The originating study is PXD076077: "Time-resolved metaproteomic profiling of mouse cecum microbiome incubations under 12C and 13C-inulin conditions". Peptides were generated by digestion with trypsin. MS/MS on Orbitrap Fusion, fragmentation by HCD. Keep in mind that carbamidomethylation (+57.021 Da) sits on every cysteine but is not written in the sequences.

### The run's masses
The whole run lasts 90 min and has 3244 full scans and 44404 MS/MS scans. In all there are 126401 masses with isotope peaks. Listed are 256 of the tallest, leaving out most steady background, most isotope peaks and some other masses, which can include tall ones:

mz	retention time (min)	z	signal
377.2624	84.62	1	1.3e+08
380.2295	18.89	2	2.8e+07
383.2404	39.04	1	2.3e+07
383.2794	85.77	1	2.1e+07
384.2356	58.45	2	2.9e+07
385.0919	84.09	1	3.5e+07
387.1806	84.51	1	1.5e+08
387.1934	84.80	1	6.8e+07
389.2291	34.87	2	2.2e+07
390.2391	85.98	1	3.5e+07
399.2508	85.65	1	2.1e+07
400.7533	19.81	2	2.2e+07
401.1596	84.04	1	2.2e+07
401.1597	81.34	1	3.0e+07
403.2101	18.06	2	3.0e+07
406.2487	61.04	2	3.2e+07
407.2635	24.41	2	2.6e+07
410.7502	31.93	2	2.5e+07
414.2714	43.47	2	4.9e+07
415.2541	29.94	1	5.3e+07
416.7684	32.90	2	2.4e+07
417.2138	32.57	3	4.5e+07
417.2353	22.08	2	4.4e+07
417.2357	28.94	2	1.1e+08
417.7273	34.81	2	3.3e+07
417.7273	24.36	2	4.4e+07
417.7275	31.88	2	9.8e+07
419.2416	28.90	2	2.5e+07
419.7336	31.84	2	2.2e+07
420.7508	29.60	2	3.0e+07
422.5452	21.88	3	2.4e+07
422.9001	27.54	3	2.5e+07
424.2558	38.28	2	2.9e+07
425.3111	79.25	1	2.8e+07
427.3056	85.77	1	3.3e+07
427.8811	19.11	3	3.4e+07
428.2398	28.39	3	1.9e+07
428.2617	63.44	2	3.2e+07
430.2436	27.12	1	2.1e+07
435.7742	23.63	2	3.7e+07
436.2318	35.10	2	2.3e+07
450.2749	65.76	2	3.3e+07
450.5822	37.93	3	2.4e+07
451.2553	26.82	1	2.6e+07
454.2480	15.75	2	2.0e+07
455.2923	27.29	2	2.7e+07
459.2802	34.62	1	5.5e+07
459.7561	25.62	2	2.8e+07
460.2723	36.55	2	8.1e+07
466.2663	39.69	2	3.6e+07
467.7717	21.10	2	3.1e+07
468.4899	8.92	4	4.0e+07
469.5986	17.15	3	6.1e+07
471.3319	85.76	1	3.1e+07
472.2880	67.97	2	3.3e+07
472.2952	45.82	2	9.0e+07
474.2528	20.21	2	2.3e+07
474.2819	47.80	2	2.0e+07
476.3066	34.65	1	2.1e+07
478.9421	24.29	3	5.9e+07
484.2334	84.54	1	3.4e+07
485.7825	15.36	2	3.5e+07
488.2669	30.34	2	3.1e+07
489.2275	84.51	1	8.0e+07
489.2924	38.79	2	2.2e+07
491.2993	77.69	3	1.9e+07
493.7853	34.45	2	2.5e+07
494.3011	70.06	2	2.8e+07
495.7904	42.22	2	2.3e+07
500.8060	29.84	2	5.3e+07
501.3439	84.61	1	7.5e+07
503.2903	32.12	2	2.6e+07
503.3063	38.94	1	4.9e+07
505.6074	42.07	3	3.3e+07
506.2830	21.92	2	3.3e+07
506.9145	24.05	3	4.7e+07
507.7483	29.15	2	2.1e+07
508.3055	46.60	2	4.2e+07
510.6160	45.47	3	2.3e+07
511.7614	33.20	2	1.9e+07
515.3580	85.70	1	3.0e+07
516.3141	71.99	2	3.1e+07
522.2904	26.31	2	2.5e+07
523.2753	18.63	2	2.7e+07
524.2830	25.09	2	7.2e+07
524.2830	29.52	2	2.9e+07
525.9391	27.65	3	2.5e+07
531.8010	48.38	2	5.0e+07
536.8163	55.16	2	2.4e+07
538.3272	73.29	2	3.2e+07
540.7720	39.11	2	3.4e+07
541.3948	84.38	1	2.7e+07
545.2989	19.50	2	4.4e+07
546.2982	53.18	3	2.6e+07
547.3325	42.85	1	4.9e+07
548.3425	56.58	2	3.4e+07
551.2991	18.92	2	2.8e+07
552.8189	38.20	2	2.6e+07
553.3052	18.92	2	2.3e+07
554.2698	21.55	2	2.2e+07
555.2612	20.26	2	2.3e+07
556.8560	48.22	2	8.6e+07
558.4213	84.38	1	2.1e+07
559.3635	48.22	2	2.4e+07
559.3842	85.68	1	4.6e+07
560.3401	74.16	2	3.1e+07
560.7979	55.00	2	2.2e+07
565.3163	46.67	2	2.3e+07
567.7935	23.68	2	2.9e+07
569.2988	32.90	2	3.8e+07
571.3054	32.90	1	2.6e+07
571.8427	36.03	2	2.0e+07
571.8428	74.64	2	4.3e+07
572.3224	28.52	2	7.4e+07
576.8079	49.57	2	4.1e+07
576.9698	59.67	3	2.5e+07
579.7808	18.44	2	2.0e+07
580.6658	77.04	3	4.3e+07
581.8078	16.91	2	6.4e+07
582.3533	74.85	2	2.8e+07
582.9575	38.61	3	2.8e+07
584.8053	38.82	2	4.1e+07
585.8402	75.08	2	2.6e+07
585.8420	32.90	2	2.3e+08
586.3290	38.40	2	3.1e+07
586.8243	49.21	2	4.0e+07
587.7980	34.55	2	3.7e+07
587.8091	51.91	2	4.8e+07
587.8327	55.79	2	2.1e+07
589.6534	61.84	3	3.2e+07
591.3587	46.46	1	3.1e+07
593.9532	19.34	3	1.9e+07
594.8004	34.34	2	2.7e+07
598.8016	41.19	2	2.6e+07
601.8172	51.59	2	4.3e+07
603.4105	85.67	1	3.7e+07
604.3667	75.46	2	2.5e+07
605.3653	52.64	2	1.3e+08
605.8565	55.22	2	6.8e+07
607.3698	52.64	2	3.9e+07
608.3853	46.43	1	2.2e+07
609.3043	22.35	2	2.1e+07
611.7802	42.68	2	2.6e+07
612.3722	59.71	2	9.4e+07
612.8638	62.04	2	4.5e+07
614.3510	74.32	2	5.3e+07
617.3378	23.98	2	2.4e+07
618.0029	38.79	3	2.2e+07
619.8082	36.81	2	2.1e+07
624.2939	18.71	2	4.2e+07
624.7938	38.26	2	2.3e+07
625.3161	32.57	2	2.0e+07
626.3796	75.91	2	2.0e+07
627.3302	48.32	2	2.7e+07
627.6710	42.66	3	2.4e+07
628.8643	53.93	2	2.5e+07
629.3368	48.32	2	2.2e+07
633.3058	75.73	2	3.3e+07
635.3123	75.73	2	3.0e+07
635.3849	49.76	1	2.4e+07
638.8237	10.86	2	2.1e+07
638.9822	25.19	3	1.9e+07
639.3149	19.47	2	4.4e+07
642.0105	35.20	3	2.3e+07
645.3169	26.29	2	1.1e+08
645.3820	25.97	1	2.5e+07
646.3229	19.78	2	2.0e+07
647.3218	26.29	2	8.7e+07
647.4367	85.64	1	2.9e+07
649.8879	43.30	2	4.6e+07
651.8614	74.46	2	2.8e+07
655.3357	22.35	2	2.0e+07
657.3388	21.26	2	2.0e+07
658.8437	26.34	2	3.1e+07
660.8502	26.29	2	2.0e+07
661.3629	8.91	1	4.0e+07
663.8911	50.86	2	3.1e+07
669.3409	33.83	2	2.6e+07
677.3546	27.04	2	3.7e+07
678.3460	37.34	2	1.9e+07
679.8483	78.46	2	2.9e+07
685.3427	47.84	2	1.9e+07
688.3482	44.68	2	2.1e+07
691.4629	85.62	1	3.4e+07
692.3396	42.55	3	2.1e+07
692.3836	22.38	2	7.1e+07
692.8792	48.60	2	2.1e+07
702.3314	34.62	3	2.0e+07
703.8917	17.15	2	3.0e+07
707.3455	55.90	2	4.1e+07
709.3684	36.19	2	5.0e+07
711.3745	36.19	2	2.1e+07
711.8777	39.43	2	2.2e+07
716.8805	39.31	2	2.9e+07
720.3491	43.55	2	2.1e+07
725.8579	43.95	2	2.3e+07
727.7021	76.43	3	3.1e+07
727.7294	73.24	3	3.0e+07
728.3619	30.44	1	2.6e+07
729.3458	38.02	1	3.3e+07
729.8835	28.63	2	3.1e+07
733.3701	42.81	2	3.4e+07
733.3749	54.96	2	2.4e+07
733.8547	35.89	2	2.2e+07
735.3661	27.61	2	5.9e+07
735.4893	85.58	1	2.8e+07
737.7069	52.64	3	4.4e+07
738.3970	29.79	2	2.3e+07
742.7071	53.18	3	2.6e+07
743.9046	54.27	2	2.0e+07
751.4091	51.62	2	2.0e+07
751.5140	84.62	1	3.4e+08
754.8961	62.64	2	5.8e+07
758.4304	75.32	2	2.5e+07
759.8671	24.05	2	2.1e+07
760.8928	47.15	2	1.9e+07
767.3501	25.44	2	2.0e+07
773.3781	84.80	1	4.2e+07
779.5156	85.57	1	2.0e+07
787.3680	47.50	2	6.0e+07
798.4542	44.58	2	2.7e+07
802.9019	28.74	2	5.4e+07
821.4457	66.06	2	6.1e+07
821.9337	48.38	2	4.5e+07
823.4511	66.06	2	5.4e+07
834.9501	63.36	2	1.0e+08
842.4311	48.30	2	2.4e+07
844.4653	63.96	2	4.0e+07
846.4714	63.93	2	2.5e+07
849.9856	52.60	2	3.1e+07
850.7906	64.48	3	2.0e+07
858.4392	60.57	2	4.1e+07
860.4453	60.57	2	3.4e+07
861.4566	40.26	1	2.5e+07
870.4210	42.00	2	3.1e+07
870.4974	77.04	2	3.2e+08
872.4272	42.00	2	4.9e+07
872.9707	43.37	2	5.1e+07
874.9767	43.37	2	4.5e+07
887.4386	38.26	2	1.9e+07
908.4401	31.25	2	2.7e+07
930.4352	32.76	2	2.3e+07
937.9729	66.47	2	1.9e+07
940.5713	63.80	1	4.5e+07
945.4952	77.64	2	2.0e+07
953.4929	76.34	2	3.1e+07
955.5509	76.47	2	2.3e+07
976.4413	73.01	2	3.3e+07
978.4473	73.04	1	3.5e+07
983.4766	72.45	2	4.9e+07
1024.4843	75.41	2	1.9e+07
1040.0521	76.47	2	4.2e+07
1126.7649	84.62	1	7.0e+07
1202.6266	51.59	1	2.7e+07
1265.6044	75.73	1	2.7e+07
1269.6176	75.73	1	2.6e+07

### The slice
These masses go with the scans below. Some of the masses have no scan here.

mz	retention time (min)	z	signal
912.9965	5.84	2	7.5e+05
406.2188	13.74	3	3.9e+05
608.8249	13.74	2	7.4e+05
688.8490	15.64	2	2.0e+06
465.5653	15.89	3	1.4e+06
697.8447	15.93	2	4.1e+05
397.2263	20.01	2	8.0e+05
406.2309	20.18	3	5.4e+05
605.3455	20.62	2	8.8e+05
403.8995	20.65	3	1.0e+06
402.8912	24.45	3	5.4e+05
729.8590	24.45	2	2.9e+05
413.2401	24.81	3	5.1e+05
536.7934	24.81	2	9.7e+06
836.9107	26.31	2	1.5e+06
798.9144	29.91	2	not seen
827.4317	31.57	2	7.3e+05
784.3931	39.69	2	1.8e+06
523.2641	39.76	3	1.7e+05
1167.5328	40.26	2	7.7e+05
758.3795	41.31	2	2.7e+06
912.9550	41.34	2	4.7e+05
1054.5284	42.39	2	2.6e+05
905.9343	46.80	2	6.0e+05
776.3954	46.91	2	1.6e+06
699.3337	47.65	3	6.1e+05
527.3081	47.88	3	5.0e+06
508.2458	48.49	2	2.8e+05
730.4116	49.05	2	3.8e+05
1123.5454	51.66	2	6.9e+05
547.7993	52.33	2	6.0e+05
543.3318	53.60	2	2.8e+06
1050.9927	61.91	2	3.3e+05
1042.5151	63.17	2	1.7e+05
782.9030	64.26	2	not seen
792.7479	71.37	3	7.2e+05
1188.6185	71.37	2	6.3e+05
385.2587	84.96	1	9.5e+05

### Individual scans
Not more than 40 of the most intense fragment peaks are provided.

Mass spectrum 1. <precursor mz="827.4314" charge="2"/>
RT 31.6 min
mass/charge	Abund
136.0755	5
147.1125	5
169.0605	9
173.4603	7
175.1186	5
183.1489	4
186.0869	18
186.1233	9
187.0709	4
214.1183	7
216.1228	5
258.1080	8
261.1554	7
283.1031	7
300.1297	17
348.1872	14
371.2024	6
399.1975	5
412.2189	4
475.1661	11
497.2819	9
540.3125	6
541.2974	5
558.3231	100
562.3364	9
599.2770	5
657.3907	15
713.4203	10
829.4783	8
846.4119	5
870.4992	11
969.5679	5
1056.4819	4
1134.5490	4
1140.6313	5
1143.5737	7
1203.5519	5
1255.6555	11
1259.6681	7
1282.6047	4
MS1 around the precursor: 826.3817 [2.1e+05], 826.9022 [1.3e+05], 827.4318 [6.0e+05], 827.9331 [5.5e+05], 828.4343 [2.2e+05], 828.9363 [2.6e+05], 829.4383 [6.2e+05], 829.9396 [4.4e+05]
Possible peptides:
- GQNVDGNVNVVPLSNK, 0.99
Peak labels: 558.3231 is y5, 186.0869 is b2, 300.1297 is b3, 657.3907 is y6, 348.1872 is y3, 1255.6555 is y12, 870.4992 is y8, 169.0605 is b2-NH3, 186.1233 is int. NV-CO, 214.1183 is int. NV, 283.1031 is b3-NH3, 261.1554 is y2, 371.2024 is a4, 540.3125 is y5-H2O, 147.1125 is y1, 399.1975 is b4, 1140.6313 is y11, 969.5679 is y9, 541.2974 is y5-NH3, 412.2189 is int. PLSN

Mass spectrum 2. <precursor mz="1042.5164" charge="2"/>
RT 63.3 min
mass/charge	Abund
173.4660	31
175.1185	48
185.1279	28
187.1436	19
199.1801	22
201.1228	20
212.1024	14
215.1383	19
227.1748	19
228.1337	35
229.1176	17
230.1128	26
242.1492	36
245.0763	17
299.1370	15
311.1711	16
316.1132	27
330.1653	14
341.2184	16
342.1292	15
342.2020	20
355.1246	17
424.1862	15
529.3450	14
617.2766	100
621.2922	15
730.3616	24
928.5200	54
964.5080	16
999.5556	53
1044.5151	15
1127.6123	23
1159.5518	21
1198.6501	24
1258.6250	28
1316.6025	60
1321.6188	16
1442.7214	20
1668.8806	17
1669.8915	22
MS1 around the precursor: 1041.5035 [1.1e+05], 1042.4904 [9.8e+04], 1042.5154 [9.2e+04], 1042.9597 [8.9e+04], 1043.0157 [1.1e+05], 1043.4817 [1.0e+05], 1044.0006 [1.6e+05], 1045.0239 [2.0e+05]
Possible peptides:
- LALQQDVPYYYLPEDEK, 0.80
Peak labels: 617.2766 is y5, 1316.6025 is y10, 185.1279 is b2, 730.3616 is y6, 342.1292 is int. PED, 424.1862 is int. PYY

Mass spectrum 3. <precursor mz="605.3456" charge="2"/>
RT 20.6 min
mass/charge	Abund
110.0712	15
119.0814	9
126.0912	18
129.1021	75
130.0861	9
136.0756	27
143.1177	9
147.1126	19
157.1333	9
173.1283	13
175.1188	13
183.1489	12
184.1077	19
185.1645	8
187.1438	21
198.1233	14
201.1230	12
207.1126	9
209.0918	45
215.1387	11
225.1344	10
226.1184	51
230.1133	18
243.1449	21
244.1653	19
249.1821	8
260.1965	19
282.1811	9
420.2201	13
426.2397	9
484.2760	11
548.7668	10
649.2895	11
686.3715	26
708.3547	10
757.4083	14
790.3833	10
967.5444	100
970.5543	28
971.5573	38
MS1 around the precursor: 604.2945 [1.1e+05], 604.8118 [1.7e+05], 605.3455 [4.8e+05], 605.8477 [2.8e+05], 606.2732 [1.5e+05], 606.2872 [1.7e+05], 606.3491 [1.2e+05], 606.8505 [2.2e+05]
Possible peptides:
- NKPLAPDVDLK, 0.99
Peak labels: 967.5444 is y9, 129.1021 is y1-H2O, 226.1184 is b2-NH3, 686.3715 is y6, 243.1449 is b2, 260.1965 is y2, 147.1126 is y1, 757.4083 is y7, 484.2760 is y9^2, 225.1344 is b2-H2O, 130.0861 is y1-NH3, 282.1811 is int. PLA

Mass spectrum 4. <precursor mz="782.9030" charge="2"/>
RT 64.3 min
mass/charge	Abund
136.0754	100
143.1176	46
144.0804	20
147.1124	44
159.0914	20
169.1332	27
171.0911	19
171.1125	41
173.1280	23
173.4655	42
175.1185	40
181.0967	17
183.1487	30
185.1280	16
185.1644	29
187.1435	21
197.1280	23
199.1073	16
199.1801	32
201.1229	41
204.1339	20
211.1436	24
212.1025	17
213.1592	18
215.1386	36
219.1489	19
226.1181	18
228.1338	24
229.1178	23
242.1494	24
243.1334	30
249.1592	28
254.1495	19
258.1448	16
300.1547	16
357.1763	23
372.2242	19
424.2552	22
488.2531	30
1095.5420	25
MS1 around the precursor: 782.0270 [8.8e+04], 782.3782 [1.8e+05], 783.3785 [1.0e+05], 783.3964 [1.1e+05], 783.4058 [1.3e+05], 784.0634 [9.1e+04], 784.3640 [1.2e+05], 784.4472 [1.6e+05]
Possible peptides:
- AVADIFDGLQYGPAK, 0.90
Peak labels: 136.0754 is immonium Y, 143.1176 is a2, 147.1124 is y1, 171.1125 is b2, 201.1229 is y2-NH3, 1095.5420 is y10, 242.1494 is b3, 357.1763 is b4, 372.2242 is y4, 226.1181 is int. GPA, 300.1547 is int. ADI

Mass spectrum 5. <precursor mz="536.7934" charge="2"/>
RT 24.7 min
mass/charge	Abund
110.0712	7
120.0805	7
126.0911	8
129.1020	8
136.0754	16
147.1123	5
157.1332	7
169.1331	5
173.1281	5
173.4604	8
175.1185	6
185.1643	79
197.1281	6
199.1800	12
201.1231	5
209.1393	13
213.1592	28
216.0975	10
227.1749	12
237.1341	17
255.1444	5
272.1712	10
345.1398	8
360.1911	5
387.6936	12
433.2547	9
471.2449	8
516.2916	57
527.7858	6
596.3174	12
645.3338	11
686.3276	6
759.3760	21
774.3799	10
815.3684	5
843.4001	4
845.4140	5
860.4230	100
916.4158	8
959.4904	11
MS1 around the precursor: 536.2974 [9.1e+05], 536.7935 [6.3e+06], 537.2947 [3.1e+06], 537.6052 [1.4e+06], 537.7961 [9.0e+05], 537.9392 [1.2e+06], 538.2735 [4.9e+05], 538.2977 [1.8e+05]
Possible peptides:
- IVTNEPFPR, 0.99
Peak labels: 860.4230 is y7, 185.1643 is a2, 516.2916 is y4, 213.1592 is b2, 759.3760 is y6, 959.4904 is y8, 645.3338 is y5, 216.0975 is int. TN, 272.1712 is y2, 471.2449 is y8-H2O^2, 345.1398 is int. TNE, 120.0805 is immonium F, 527.7858 is p-H2O^2, 175.1185 is y1, 201.1231 is int. VT, 173.1281 is int. VT-CO, 255.1444 is y2-NH3, 843.4001 is y7-NH3
Apparently also in the isolation window: HVPVYVTEDMVGHK (3+, m/z 537.60): 147.1123 is y1, 237.1341 is b2, 433.2547 is b4, 596.3174 is b5, 686.3276 is y6, 815.3684 is y7, 916.4158 is y8

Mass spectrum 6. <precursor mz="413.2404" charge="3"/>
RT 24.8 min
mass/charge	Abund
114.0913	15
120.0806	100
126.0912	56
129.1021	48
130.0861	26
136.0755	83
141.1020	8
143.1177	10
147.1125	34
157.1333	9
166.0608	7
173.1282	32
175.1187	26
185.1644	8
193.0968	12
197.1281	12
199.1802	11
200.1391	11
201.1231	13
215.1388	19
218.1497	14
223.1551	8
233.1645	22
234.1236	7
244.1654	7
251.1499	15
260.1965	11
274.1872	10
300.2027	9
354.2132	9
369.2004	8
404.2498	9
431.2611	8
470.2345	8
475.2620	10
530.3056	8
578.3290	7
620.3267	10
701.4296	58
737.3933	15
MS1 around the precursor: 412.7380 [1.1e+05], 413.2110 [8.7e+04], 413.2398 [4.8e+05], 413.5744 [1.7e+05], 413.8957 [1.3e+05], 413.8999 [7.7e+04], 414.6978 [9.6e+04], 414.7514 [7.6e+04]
Possible peptides:
- LHIGHYIGSLK, 0.90
Peak labels: 136.0755 is immonium Y, 129.1021 is y1-H2O, 147.1125 is y1, 130.0861 is y1-NH3, 251.1499 is b2, 260.1965 is y2, 404.2498 is y4, 223.1551 is a2

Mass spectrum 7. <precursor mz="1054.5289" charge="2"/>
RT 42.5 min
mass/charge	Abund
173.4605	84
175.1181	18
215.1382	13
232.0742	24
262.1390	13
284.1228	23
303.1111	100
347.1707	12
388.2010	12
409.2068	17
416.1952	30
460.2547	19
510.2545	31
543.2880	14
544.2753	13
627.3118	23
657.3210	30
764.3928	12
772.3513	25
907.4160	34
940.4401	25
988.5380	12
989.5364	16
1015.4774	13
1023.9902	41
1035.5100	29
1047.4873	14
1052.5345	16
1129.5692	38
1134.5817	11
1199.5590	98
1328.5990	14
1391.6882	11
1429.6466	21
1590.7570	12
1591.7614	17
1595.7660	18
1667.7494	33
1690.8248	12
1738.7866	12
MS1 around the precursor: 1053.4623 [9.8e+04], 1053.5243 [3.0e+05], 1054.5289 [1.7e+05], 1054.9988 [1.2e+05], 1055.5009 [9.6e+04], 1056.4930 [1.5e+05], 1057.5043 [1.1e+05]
Possible peptides:
- CAAIVAENFPEAEKEGLEK via the M+3 peak, 0.75
Peak labels: 303.1111 is b3, 1129.5692 is y10, 416.1952 is b4, 232.0742 is b2, 1591.7614 is y14 isotope, 1590.7570 is y14, 388.2010 is a4

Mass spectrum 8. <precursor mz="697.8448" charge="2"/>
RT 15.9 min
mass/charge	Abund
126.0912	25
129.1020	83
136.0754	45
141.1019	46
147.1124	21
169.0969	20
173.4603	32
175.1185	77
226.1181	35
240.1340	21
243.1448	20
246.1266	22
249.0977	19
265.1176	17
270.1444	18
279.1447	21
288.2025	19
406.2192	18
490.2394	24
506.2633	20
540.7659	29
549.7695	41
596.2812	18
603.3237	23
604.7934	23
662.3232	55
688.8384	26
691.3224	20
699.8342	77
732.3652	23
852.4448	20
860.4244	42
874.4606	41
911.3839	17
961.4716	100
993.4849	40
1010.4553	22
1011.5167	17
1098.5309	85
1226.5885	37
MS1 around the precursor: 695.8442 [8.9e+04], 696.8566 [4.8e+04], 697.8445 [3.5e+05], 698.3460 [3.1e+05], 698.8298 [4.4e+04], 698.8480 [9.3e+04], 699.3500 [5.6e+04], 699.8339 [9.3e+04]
Possible peptides:
- APQHTQEIWER, 0.99
Peak labels: 961.4716 is y7, 1098.5309 is y8, 175.1185 is y1, 662.3232 is y10^2, 141.1019 is a2, 860.4244 is y6, 549.7695 is y8^2, 1226.5885 is y9, 226.1181 is int. PQ, 540.7659 is y8-H2O^2, 688.8384 is p-H2O^2, 490.2394 is y3, 732.3652 is y5, 603.3237 is y4, 604.7934 is y9-H2O^2, 279.1447 is b3-H2O, 169.0969 is b2

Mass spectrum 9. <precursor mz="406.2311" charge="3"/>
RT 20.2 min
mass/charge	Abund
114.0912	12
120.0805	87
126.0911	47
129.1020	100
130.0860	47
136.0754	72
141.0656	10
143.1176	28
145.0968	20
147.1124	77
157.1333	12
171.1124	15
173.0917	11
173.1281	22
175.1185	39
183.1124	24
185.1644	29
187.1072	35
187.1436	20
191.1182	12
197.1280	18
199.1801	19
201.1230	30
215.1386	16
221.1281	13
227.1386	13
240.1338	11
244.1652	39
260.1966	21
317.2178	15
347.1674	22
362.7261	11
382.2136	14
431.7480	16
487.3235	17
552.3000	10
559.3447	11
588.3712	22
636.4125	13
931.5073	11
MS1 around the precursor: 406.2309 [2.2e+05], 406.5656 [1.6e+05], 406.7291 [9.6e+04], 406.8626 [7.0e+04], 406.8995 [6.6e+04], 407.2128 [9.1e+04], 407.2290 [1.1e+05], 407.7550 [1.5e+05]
Possible peptides:
- LTADEKDALLK, 0.99
Peak labels: 129.1020 is y1-H2O, 147.1124 is y1, 130.0860 is y1-NH3, 260.1966 is y2, 187.1436 is y3^2, 197.1280 is b2-H2O, 215.1386 is b2, 559.3447 is y5, 931.5073 is y8, 552.3000 is y10^2

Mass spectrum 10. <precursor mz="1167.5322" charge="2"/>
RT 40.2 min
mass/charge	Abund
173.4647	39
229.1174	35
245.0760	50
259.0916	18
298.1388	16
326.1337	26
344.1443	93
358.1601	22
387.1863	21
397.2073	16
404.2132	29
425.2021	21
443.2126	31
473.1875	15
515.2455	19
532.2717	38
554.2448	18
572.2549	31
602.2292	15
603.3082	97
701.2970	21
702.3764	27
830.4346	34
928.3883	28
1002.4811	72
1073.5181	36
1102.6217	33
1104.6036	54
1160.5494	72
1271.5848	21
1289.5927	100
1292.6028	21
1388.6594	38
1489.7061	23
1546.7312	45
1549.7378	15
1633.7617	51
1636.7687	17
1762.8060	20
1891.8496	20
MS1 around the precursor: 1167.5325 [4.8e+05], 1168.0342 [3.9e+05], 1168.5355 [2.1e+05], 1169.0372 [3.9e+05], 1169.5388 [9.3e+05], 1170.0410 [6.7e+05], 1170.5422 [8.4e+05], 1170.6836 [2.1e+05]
Possible peptides:
- EDVVEESGTVESAGDQVAQQEK, 0.99
Peak labels: 1289.5927 is y12, 603.3082 is y5, 344.1443 is b3, 1160.5494 is y11, 1002.4811 is y9, 1633.7617 is y16, 245.0760 is b2, 1546.7312 is y15, 532.2717 is y4, 1388.6594 is y13, 1073.5181 is y10, 229.1174 is int. VE, 830.4346 is y7, 572.2549 is b5, 443.2126 is b4, 404.2132 is y3, 928.3883 is b9-H2O, 702.3764 is y6, 326.1337 is b3-H2O, 1489.7061 is y14, 358.1601 is int. VEE, 425.2021 is b4-H2O, 387.1863 is y3-NH3, 1271.5848 is y12-H2O, 701.2970 is b6, 1762.8060 is y17, 1891.8496 is y18, 515.2455 is y4-NH3, 259.0916 is int. EE, 554.2448 is b5-H2O

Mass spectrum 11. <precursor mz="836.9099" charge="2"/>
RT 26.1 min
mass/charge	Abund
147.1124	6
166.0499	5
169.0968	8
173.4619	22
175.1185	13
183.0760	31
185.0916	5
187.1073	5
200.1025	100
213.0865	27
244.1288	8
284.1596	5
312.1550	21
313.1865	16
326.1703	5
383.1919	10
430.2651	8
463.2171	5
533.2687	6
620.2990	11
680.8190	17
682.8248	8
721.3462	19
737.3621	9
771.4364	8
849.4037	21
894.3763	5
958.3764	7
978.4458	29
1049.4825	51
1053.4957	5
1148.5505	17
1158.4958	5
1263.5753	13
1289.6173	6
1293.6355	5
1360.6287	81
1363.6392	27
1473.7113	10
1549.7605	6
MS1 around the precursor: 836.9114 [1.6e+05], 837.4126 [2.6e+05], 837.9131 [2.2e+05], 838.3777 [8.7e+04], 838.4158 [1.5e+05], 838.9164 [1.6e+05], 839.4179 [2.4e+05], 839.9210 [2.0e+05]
Possible peptides:
- AQLPDVAEQTSTQER, 0.99
Peak labels: 200.1025 is b2, 1360.6287 is y12, 1049.4825 is y9, 183.0760 is b2-NH3, 978.4458 is y8, 213.0865 is int. PD, 312.1550 is int. PDV, 849.4037 is y7, 721.3462 is y6, 680.8190 is y12^2, 1148.5505 is y10, 313.1865 is b3, 1263.5753 is y11, 175.1185 is y1, 620.2990 is y5, 383.1919 is int. PDVA, 1473.7113 is y13, 737.3621 is y13^2, 533.2687 is y4, 185.0916 is int. PD-CO, 326.1703 is int. LPD

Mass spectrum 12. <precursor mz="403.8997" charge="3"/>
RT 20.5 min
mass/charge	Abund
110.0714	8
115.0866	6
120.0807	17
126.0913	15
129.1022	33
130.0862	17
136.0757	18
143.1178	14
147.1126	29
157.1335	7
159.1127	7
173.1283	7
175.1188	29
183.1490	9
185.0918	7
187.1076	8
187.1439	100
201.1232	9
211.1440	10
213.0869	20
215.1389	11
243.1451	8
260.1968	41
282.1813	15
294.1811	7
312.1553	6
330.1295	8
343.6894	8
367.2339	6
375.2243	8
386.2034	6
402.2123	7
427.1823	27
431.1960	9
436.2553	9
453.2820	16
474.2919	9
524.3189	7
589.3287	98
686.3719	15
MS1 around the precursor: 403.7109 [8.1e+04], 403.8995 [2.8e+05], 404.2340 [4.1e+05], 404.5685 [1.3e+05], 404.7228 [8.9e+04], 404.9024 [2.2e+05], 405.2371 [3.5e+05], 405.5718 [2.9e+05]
Same neutral mass as scan 3, in a different charge state and at about the same time. The peaks in common include scan 3's b2, y1, y2 and y6.
Possible peptides:
- NKPLAPDVDLK, 0.99
Peak labels: 260.1968 is y2, 129.1022 is y1-H2O, 147.1126 is y1, 427.1823 is int. PDVD, 130.0862 is y1-NH3, 453.2820 is b4, 686.3719 is y6, 282.1813 is int. PLA, 436.2553 is b4-NH3, 474.2919 is y4, 343.6894 is y6^2, 330.1295 is int. DVD, 375.2243 is y3, 243.1451 is b2, 524.3189 is b5, 312.1553 is int. PDV

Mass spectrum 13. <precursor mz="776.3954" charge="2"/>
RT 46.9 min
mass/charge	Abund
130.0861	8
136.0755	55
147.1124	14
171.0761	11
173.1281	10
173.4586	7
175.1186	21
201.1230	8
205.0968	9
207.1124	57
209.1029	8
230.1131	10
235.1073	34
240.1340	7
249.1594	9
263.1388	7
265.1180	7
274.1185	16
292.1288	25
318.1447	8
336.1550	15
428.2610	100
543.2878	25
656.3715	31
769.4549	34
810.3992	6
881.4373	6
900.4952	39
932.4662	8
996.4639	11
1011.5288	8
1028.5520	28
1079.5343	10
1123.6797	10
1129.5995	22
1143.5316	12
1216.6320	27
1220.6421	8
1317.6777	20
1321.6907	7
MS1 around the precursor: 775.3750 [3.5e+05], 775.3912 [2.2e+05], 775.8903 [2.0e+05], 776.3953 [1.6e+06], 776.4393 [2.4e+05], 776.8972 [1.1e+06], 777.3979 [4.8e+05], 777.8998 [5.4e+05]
Possible peptides:
- AYTSTQMLLDGPVR, 0.99
Peak labels: 428.2610 is y4, 207.1124 is a2, 136.0755 is immonium Y, 900.4952 is y8, 235.1073 is b2, 769.4549 is y7, 656.3715 is y6, 1028.5520 is y9, 1216.6320 is y11, 543.2878 is y5, 1129.5995 is y10, 175.1186 is y1, 1317.6777 is y12, 336.1550 is b3, 230.1131 is int. TQ, 1011.5288 is y9-NH3, 318.1447 is b3-H2O, 265.1180 is int. YT

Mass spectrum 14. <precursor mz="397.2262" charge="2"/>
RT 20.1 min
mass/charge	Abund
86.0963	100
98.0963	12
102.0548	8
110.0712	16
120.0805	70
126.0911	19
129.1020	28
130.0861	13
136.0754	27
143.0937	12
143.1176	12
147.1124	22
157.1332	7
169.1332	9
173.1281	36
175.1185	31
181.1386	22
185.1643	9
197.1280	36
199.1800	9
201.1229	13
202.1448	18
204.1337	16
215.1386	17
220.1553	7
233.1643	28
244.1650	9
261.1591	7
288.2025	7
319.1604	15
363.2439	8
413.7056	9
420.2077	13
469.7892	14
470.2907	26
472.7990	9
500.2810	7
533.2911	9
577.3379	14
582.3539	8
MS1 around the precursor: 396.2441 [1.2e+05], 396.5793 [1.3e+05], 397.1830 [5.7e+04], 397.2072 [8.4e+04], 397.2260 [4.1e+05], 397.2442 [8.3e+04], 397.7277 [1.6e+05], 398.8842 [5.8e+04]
Possible peptides:
- IFITN(+0.98)GK, 0.95
Peak labels: 86.0963 is immonium L/I, 120.0805 is immonium F, 233.1643 is a2, 129.1020 is y1-H2O, 147.1124 is y1, 204.1337 is y2, 319.1604 is y3, 420.2077 is y4, 130.0861 is y1-NH3, 533.2911 is y5, 261.1591 is b2

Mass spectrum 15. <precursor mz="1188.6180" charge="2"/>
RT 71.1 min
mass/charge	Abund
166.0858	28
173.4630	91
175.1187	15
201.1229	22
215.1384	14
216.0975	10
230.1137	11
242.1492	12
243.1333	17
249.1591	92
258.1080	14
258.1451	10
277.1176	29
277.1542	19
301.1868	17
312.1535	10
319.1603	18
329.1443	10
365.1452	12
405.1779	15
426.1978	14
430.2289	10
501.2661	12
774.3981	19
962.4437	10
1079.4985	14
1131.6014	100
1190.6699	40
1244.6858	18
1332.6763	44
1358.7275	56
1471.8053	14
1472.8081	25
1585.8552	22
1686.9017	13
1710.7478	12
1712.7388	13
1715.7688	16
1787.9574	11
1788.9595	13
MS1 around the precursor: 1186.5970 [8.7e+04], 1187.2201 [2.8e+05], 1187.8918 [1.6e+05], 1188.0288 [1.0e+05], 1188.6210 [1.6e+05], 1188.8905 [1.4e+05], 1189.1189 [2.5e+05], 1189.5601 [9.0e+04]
Possible peptides:
- ELSSATTTNINLPFITATAEGPK, 0.99
Peak labels: 1131.6014 is y11, 1358.7275 is y13, 1472.8081 is y14 isotope, 1585.8552 is y15, 774.3981 is y8, 1244.6858 is y12, 301.1868 is y3, 243.1333 is b2, 1471.8053 is y14, 215.1384 is a2, 258.1080 is int. AEG, 1788.9595 is y17 isotope, 1686.9017 is y16, 501.2661 is y5, 1787.9574 is y17, 430.2289 is y4, 312.1535 is b3-H2O

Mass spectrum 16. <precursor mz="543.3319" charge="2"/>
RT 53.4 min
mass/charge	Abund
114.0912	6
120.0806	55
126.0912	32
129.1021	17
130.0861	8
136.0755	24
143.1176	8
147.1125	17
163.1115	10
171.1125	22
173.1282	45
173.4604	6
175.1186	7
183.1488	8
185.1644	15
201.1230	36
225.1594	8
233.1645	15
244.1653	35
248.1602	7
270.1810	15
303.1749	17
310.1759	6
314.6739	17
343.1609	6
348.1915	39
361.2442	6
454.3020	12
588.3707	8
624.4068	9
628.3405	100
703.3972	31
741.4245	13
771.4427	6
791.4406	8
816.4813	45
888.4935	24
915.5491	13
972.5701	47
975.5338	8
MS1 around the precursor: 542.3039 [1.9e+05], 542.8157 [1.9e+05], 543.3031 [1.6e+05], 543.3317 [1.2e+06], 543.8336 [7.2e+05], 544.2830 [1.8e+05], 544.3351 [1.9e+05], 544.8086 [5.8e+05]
Possible peptides:
- IGVIDNLLTK, 0.99
Peak labels: 972.5701 is y9, 816.4813 is y7, 703.3972 is y6, 171.1125 is b2, 147.1125 is y1, 129.1021 is y1-H2O, 270.1810 is b3, 915.5491 is y8, 130.0861 is y1-NH3, 588.3707 is y5, 143.1176 is a2, 248.1602 is y2, 361.2442 is y3, 343.1609 is int. IDN

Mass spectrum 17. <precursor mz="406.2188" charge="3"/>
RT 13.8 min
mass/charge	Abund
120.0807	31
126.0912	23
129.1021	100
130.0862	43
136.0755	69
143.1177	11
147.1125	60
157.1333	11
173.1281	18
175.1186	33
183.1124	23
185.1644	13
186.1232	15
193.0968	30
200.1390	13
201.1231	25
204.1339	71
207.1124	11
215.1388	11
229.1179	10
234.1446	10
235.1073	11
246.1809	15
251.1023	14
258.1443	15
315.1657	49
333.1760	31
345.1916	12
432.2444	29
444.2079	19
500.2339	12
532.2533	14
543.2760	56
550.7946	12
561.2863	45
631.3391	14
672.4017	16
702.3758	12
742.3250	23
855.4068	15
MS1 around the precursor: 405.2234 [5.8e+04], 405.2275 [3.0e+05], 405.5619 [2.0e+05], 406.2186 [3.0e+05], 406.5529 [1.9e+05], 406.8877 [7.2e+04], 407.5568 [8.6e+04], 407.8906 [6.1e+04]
Possible peptides:
- AKEDVIEVEGK, 0.99
Peak labels: 129.1021 is y1-H2O, 204.1339 is y2, 147.1125 is y1, 543.2760 is b5, 315.1657 is y3-H2O, 561.2863 is y5, 130.0862 is y1-NH3, 333.1760 is y3, 432.2444 is y4, 201.1231 is int. EV-CO, 183.1124 is b2-NH3, 444.2079 is b4, 258.1443 is int. KE, 186.1232 is y2-H2O, 200.1390 is b2, 229.1179 is int. EV

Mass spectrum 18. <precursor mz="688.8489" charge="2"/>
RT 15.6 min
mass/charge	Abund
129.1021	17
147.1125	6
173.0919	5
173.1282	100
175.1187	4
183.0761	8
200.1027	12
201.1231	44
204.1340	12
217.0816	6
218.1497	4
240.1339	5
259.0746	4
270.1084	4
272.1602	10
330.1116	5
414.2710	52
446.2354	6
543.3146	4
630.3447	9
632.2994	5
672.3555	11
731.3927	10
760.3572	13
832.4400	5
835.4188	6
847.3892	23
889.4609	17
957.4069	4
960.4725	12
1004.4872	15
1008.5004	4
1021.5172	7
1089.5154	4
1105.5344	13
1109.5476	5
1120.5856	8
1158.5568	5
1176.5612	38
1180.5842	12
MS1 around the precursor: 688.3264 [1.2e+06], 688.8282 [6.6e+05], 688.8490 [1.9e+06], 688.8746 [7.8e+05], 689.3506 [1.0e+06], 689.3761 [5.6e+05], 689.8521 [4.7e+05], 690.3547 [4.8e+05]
Possible peptides:
- TVATDGTTSEPLGK, 0.99
Peak labels: 173.1282 is a2, 414.2710 is y4, 201.1231 is b2, 889.4609 is y9, 129.1021 is y1-H2O, 1004.4872 is y10, 1105.5344 is y11, 204.1340 is y2, 731.3927 is y7, 272.1602 is b3, 630.3447 is y6, 147.1125 is y1, 217.0816 is int. TD, 173.0919 is int. AT, 1158.5568 is y12-H2O, 832.4400 is y8, 543.3146 is y5
Apparently also in the isolation window: AQSELSGAADEAAR (2+, m/z 688.33): 175.1187 is y1, 200.1027 is b2, 446.2354 is y4, 632.2994 is y6, 760.3572 is y8, 847.3892 is y9, 960.4725 is y10, 1089.5154 is y11

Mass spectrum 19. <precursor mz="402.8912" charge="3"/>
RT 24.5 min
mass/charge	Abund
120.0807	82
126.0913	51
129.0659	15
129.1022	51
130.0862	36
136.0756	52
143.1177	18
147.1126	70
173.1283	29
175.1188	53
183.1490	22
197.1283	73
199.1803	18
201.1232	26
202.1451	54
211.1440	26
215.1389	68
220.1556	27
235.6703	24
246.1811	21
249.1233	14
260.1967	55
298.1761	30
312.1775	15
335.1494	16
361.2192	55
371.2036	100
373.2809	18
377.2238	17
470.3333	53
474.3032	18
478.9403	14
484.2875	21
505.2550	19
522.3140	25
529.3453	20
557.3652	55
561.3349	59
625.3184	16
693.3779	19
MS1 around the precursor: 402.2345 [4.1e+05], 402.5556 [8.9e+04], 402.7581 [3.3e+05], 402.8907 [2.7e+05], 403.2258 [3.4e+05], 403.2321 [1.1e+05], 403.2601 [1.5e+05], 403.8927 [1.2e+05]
Possible peptides:
- RVDIPSYEVK via the M+1 peak, 0.80
Peak labels: 371.2036 is b3, 120.0807 is b2-NH3^2, 147.1126 is y1, 136.0756 is immonium Y, 129.1022 is y1-H2O, 130.0862 is y1-NH3, 298.1761 is int. IPS, 246.1811 is y2, 484.2875 is b4, 625.3184 is y5

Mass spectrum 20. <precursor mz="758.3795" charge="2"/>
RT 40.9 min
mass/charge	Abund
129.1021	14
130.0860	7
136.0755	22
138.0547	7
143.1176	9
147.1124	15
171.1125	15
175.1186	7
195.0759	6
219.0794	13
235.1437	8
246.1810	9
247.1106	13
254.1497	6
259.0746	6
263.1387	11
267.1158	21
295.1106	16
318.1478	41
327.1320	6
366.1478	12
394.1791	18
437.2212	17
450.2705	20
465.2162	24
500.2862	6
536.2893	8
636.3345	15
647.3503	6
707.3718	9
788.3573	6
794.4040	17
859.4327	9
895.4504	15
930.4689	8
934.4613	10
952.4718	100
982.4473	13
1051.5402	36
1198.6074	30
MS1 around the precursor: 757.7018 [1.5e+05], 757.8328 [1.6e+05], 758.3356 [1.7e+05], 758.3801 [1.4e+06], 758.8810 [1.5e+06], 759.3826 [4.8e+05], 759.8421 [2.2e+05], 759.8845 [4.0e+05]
Possible peptides:
- VAM(+15.99)FVGTSAGEGFVK, 0.99
Peak labels: 952.4718 is y10, 318.1478 is b3, 1051.5402 is y11, 1198.6074 is y12, 465.2162 is b4, 267.1158 is int. M(+15.99)F-CO, 450.2705 is y4, 394.1791 is int. M(+15.99)FV, 437.2212 is a4, 794.4040 is y8, 295.1106 is int. M(+15.99)F, 895.4504 is y9, 171.1125 is b2, 636.3345 is y6, 147.1124 is y1, 129.1021 is y1-H2O, 219.0794 is int. AM(+15.99), 366.1478 is int. AM(+15.99)F, 934.4613 is y10-H2O, 143.1176 is a2, 707.3718 is y7, 246.1810 is y2, 130.0860 is y1-NH3, 254.1497 is b3-CH4SO, 500.2862 is b5-CH4SO

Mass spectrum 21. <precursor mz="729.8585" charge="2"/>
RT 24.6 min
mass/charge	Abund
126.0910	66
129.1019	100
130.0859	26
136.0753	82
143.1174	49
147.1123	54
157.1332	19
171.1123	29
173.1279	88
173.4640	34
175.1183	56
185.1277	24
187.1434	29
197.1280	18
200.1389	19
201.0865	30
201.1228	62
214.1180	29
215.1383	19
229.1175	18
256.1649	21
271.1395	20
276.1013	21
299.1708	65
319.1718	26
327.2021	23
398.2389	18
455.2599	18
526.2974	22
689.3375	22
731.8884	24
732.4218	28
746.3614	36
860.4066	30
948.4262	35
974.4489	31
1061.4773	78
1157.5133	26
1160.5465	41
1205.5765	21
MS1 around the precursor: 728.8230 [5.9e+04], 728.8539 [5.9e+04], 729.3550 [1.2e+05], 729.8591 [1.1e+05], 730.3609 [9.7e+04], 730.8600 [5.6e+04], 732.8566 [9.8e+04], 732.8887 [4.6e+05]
Possible peptides:
- GIQVSNNGPCLGSR, 0.99
Peak labels: 1061.4773 is y10, 299.1708 is b3, 175.1183 is y1, 143.1174 is a2, 1160.5465 is y11, 746.3614 is y7, 974.4489 is y9, 860.4066 is y8, 171.1123 is b2, 319.1718 is y3, 689.3375 is y6, 398.2389 is b4

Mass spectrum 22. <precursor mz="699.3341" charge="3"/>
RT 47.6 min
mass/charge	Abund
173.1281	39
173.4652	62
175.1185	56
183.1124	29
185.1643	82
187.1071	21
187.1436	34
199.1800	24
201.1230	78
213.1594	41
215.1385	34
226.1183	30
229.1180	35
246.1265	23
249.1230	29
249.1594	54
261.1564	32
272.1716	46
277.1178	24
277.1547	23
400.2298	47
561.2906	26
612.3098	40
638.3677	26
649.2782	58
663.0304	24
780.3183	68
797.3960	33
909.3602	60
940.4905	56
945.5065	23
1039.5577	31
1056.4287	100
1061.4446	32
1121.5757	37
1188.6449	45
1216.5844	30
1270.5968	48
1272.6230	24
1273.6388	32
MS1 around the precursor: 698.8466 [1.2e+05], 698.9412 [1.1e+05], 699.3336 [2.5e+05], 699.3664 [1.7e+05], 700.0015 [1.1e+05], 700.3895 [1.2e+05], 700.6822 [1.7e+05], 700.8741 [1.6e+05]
Possible peptides:
- KPMAPITSNVFEMSEEER via the M+1 peak, 0.90
Peak labels: 1056.4287 is y8, 780.3183 is y6, 909.3602 is y7, 649.2782 is y5, 940.4905 is b9, 175.1185 is y1, 1039.5577 is b10, 638.3677 is b6

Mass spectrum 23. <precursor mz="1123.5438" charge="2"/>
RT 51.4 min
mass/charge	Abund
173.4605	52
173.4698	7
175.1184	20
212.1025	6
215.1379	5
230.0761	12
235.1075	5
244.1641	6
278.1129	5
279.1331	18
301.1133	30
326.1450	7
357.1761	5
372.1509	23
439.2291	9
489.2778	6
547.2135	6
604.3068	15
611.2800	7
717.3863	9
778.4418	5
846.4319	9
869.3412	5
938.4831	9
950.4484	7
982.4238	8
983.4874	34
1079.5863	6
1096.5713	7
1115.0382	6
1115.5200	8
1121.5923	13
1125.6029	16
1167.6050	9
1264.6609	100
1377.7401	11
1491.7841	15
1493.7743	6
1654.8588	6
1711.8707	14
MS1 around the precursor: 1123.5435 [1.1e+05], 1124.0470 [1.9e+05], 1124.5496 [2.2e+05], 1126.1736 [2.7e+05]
Possible peptides: none found

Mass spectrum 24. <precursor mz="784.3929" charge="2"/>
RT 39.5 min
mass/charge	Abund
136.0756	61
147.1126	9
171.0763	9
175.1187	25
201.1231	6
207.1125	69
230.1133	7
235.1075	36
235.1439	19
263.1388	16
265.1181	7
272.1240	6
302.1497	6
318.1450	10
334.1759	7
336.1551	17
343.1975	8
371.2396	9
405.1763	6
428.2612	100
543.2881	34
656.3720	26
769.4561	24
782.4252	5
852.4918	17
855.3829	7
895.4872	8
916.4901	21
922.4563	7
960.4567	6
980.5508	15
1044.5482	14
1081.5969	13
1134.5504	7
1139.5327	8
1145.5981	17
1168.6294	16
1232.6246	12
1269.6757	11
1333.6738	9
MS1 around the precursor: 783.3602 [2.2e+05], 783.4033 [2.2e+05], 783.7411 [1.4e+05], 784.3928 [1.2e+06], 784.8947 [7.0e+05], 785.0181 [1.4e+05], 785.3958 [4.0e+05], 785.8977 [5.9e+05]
Compared with scan 13, this peptide measures about 16.00 Da heavier. The peaks in common include that scan's b2, b3, y1, y4, y5, y6 and y7. Shifted by that mass: scan 13's y8 to 916.4901, y9 to 1044.5482, y10 to 1145.5981, y11 to 1232.6246, y12 to 1333.6738.
Possible peptides:
- AYTSTQM(+15.99)LLDGPVR, 0.99
Peak labels: 428.2612 is y4, 207.1125 is a2, 136.0756 is immonium Y, 235.1075 is b2, 543.2881 is y5, 656.3720 is y6, 175.1187 is y1, 769.4561 is y7, 916.4901 is y8, 336.1551 is b3, 852.4918 is y8-CH4SO, 1145.5981 is y10, 1168.6294 is y11-CH4SO, 980.5508 is y9-CH4SO, 1044.5482 is y9, 1081.5969 is y10-CH4SO, 1232.6246 is y11, 1269.6757 is y12-CH4SO, 318.1450 is b3-H2O, 371.2396 is y3, 1333.6738 is y12, 230.1133 is int. TQ, 265.1181 is int. YT, 405.1763 is b4-H2O

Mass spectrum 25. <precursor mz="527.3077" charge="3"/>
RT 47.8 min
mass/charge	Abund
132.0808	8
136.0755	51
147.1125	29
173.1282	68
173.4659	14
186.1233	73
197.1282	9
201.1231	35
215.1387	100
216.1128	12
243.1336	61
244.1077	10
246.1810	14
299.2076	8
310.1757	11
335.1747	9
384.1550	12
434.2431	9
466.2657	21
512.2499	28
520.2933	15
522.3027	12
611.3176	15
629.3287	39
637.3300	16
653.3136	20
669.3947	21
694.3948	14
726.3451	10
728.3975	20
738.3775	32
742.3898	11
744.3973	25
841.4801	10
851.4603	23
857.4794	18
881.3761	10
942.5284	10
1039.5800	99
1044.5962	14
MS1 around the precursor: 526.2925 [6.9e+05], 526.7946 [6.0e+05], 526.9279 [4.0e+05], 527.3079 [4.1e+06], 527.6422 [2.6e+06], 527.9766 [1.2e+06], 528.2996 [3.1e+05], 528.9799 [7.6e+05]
Possible peptides:
- LEIGKPTLVYGYVK, 0.99
Peak labels: 215.1387 is a2, 1039.5800 is y9, 186.1233 is int. GK, 243.1336 is b2, 136.0755 is immonium Y, 629.3287 is y5, 147.1125 is y1, 466.2657 is y4, 669.3947 is y12^2, 728.3975 is y6, 520.2933 is y9^2, 246.1810 is y2, 384.1550 is int. YGY, 942.5284 is y8, 841.4801 is y7, 299.2076 is int. IGK

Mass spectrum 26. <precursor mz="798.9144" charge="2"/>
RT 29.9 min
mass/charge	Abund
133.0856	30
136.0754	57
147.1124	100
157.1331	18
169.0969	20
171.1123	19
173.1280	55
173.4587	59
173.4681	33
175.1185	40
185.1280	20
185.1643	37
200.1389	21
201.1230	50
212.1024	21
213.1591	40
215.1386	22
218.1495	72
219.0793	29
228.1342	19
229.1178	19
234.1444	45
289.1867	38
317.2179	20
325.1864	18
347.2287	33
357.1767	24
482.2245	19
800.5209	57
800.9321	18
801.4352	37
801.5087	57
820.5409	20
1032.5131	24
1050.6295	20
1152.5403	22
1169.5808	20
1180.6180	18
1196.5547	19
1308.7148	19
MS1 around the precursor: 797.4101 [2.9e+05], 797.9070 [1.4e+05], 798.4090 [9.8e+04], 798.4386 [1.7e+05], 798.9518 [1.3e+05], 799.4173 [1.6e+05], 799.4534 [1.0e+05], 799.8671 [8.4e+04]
Possible peptides:
- NPLTHVDENVELSK via the M+2 peak, 0.99
Peak labels: 147.1124 is y1, 234.1444 is y2, 347.2287 is y3, 1032.5131 is y9, 1152.5403 is y10-NH3, 212.1024 is b2, 1169.5808 is y10, 325.1864 is b3

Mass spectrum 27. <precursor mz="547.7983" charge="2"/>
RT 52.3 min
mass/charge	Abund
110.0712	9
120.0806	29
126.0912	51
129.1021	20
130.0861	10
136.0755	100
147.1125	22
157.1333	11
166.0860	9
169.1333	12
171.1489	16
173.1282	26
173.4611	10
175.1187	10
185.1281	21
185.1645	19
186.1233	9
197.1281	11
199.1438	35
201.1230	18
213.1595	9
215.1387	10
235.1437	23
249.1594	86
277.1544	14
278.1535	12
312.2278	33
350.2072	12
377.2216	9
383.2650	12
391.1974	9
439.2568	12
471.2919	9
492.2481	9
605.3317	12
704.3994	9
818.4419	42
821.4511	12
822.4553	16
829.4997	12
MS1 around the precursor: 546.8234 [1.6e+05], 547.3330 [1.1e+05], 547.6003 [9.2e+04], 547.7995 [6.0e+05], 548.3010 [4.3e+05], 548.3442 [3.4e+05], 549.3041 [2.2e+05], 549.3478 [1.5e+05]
Possible peptides:
- YINVIDVMK, 0.99
Peak labels: 136.0755 is immonium Y, 249.1594 is a2, 818.4419 is y7, 147.1125 is y1, 129.1021 is y1-H2O, 185.1645 is int. VI-CO, 277.1544 is b2, 605.3317 is y5, 278.1535 is y2, 130.0861 is y1-NH3, 213.1595 is int. VI, 377.2216 is y3, 704.3994 is y6, 492.2481 is y4, 391.1974 is b3

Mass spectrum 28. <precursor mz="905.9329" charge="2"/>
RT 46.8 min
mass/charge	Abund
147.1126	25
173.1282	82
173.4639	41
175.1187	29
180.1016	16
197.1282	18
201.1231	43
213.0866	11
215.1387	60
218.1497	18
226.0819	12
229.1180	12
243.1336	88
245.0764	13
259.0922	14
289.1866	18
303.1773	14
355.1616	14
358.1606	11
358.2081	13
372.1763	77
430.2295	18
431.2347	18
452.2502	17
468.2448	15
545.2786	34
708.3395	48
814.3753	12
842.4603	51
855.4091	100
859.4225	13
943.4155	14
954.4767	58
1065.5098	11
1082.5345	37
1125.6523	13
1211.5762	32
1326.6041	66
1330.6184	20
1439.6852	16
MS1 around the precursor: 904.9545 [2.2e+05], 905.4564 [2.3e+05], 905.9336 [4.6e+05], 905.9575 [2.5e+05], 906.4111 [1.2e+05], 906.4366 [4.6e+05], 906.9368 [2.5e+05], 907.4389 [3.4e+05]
Possible peptides:
- LEEIDEQVFYNQQR, 0.99
Peak labels: 855.4091 is y6, 243.1336 is b2, 372.1763 is b3, 1326.6041 is y10, 215.1387 is a2, 954.4767 is y7, 708.3395 is y5, 201.1231 is int. ID-CO, 1082.5345 is y8, 545.2786 is y4, 1211.5762 is y9, 175.1187 is y1, 431.2347 is y3, 1439.6852 is y11, 259.0922 is int. EE, 303.1773 is y2, 245.0764 is int. DE, 229.1180 is int. ID, 358.1606 is int. EID, 1065.5098 is y8-NH3

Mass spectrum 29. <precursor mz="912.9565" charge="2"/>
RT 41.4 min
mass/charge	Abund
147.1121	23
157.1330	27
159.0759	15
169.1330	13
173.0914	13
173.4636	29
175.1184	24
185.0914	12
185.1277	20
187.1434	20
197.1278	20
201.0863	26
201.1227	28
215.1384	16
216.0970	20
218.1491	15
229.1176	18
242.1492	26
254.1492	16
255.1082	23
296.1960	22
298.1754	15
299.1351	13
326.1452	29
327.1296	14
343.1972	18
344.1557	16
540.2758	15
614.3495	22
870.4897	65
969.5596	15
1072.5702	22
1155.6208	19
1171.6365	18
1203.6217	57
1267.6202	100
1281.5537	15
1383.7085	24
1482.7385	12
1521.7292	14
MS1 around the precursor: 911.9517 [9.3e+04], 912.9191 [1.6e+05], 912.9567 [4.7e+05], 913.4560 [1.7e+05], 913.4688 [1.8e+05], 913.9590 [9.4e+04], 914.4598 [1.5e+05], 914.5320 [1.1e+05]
Possible peptides:
- ALGTSQPATEVM(+15.99)VETFK, 0.75
Peak labels: 1267.6202 is y11, 1203.6217 is y11-CH4SO, 157.1330 is a2, 242.1492 is b3, 147.1121 is y1, 185.1277 is b2, 343.1972 is b4, 540.2758 is b6-H2O

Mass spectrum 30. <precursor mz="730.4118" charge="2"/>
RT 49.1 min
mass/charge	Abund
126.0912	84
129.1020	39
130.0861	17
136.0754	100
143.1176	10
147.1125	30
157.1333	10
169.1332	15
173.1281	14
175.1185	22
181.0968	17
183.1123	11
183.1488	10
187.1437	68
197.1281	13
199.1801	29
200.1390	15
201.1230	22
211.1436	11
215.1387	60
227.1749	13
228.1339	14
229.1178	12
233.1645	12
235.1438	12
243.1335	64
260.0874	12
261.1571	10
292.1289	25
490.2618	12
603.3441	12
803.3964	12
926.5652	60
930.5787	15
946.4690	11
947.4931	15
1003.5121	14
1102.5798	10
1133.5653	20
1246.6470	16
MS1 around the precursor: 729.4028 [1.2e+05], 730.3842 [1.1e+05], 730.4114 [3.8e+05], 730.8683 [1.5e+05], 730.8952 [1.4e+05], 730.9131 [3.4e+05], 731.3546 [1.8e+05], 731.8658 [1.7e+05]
Possible peptides:
- IEYQPLILTAGNK, 0.99
Peak labels: 136.0754 is immonium Y, 243.1335 is b2, 926.5652 is y9, 215.1387 is a2, 129.1020 is y1-H2O, 147.1125 is y1, 130.0861 is y1-NH3, 603.3441 is y6, 490.2618 is y5, 261.1571 is y2

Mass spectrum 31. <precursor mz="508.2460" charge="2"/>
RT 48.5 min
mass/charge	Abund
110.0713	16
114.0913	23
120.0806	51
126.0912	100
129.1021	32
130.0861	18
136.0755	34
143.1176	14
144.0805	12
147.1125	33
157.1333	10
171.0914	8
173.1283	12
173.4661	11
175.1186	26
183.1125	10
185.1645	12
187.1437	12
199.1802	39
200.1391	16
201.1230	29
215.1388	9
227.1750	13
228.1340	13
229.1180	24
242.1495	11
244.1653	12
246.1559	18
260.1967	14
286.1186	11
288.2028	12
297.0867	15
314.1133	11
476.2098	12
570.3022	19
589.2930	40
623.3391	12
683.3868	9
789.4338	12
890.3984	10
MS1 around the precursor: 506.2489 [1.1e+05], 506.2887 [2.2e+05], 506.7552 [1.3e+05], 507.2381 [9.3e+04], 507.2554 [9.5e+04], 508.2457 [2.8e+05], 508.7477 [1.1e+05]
Possible peptides: no peptide assigned

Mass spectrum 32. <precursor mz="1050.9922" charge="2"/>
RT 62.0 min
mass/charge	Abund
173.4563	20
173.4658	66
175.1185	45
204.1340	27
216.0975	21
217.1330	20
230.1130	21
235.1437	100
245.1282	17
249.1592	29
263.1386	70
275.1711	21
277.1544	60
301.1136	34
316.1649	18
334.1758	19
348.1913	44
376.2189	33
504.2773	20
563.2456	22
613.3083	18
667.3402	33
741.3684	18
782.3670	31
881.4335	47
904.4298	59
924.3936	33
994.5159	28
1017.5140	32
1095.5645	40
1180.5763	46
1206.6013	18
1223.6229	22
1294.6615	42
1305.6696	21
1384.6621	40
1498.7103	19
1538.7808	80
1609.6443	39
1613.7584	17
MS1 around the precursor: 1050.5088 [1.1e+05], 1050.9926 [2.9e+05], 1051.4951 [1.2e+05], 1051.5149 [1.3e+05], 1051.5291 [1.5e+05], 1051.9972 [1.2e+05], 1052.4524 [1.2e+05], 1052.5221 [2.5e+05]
Possible peptides:
- ATTNTNNGFYIYQQFYR, 0.99
Peak labels: 904.4298 is y6, 1180.5763 is y8, 175.1185 is y1, 1384.6621 is y10, 1017.5140 is y7, 1498.7103 is y11, 613.3083 is y4, 741.3684 is y5

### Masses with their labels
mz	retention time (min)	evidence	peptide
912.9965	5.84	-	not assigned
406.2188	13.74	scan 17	AKEDVIEVEGK
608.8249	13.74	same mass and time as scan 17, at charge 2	AKEDVIEVEGK
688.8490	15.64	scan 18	TVATDGTTSEPLGK
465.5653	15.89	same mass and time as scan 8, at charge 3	APQHTQEIWER
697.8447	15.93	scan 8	APQHTQEIWER
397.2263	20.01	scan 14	IFITN(+0.98)GK
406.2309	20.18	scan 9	LTADEKDALLK
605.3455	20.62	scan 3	NKPLAPDVDLK
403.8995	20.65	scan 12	NKPLAPDVDLK
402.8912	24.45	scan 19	RVDIPSYEVK via the M+1 peak (uncertain)
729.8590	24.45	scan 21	GIQVSNNGPCLGSR
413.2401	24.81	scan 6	LHIGHYIGSLK
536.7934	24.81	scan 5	IVTNEPFPR
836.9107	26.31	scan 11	AQLPDVAEQTSTQER
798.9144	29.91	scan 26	NPLTHVDENVELSK via the M+2 peak
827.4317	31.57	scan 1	GQNVDGNVNVVPLSNK
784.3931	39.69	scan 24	AYTSTQM(+15.99)LLDGPVR
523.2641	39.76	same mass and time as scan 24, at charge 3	AYTSTQM(+15.99)LLDGPVR
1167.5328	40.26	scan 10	EDVVEESGTVESAGDQVAQQEK
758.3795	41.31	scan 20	VAM(+15.99)FVGTSAGEGFVK
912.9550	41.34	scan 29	ALGTSQPATEVM(+15.99)VETFK (uncertain)
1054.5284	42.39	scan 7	CAAIVAENFPEAEKEGLEK via the M+3 peak (uncertain)
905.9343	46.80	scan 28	LEEIDEQVFYNQQR
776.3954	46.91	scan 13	AYTSTQMLLDGPVR
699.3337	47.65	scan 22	KPMAPITSNVFEMSEEER via the M+1 peak
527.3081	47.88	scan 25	LEIGKPTLVYGYVK
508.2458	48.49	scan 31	not assigned
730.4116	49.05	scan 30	IEYQPLILTAGNK
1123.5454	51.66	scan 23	not assigned
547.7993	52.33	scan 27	YINVIDVMK
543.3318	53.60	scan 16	IGVIDNLLTK
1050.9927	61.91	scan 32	ATTNTNNGFYIYQQFYR
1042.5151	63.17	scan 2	LALQQDVPYYYLPEDEK (uncertain)
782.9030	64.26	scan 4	AVADIFDGLQYGPAK
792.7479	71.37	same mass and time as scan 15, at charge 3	ELSSATTTNINLPFITATAEGPK
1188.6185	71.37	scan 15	ELSSATTTNINLPFITATAEGPK
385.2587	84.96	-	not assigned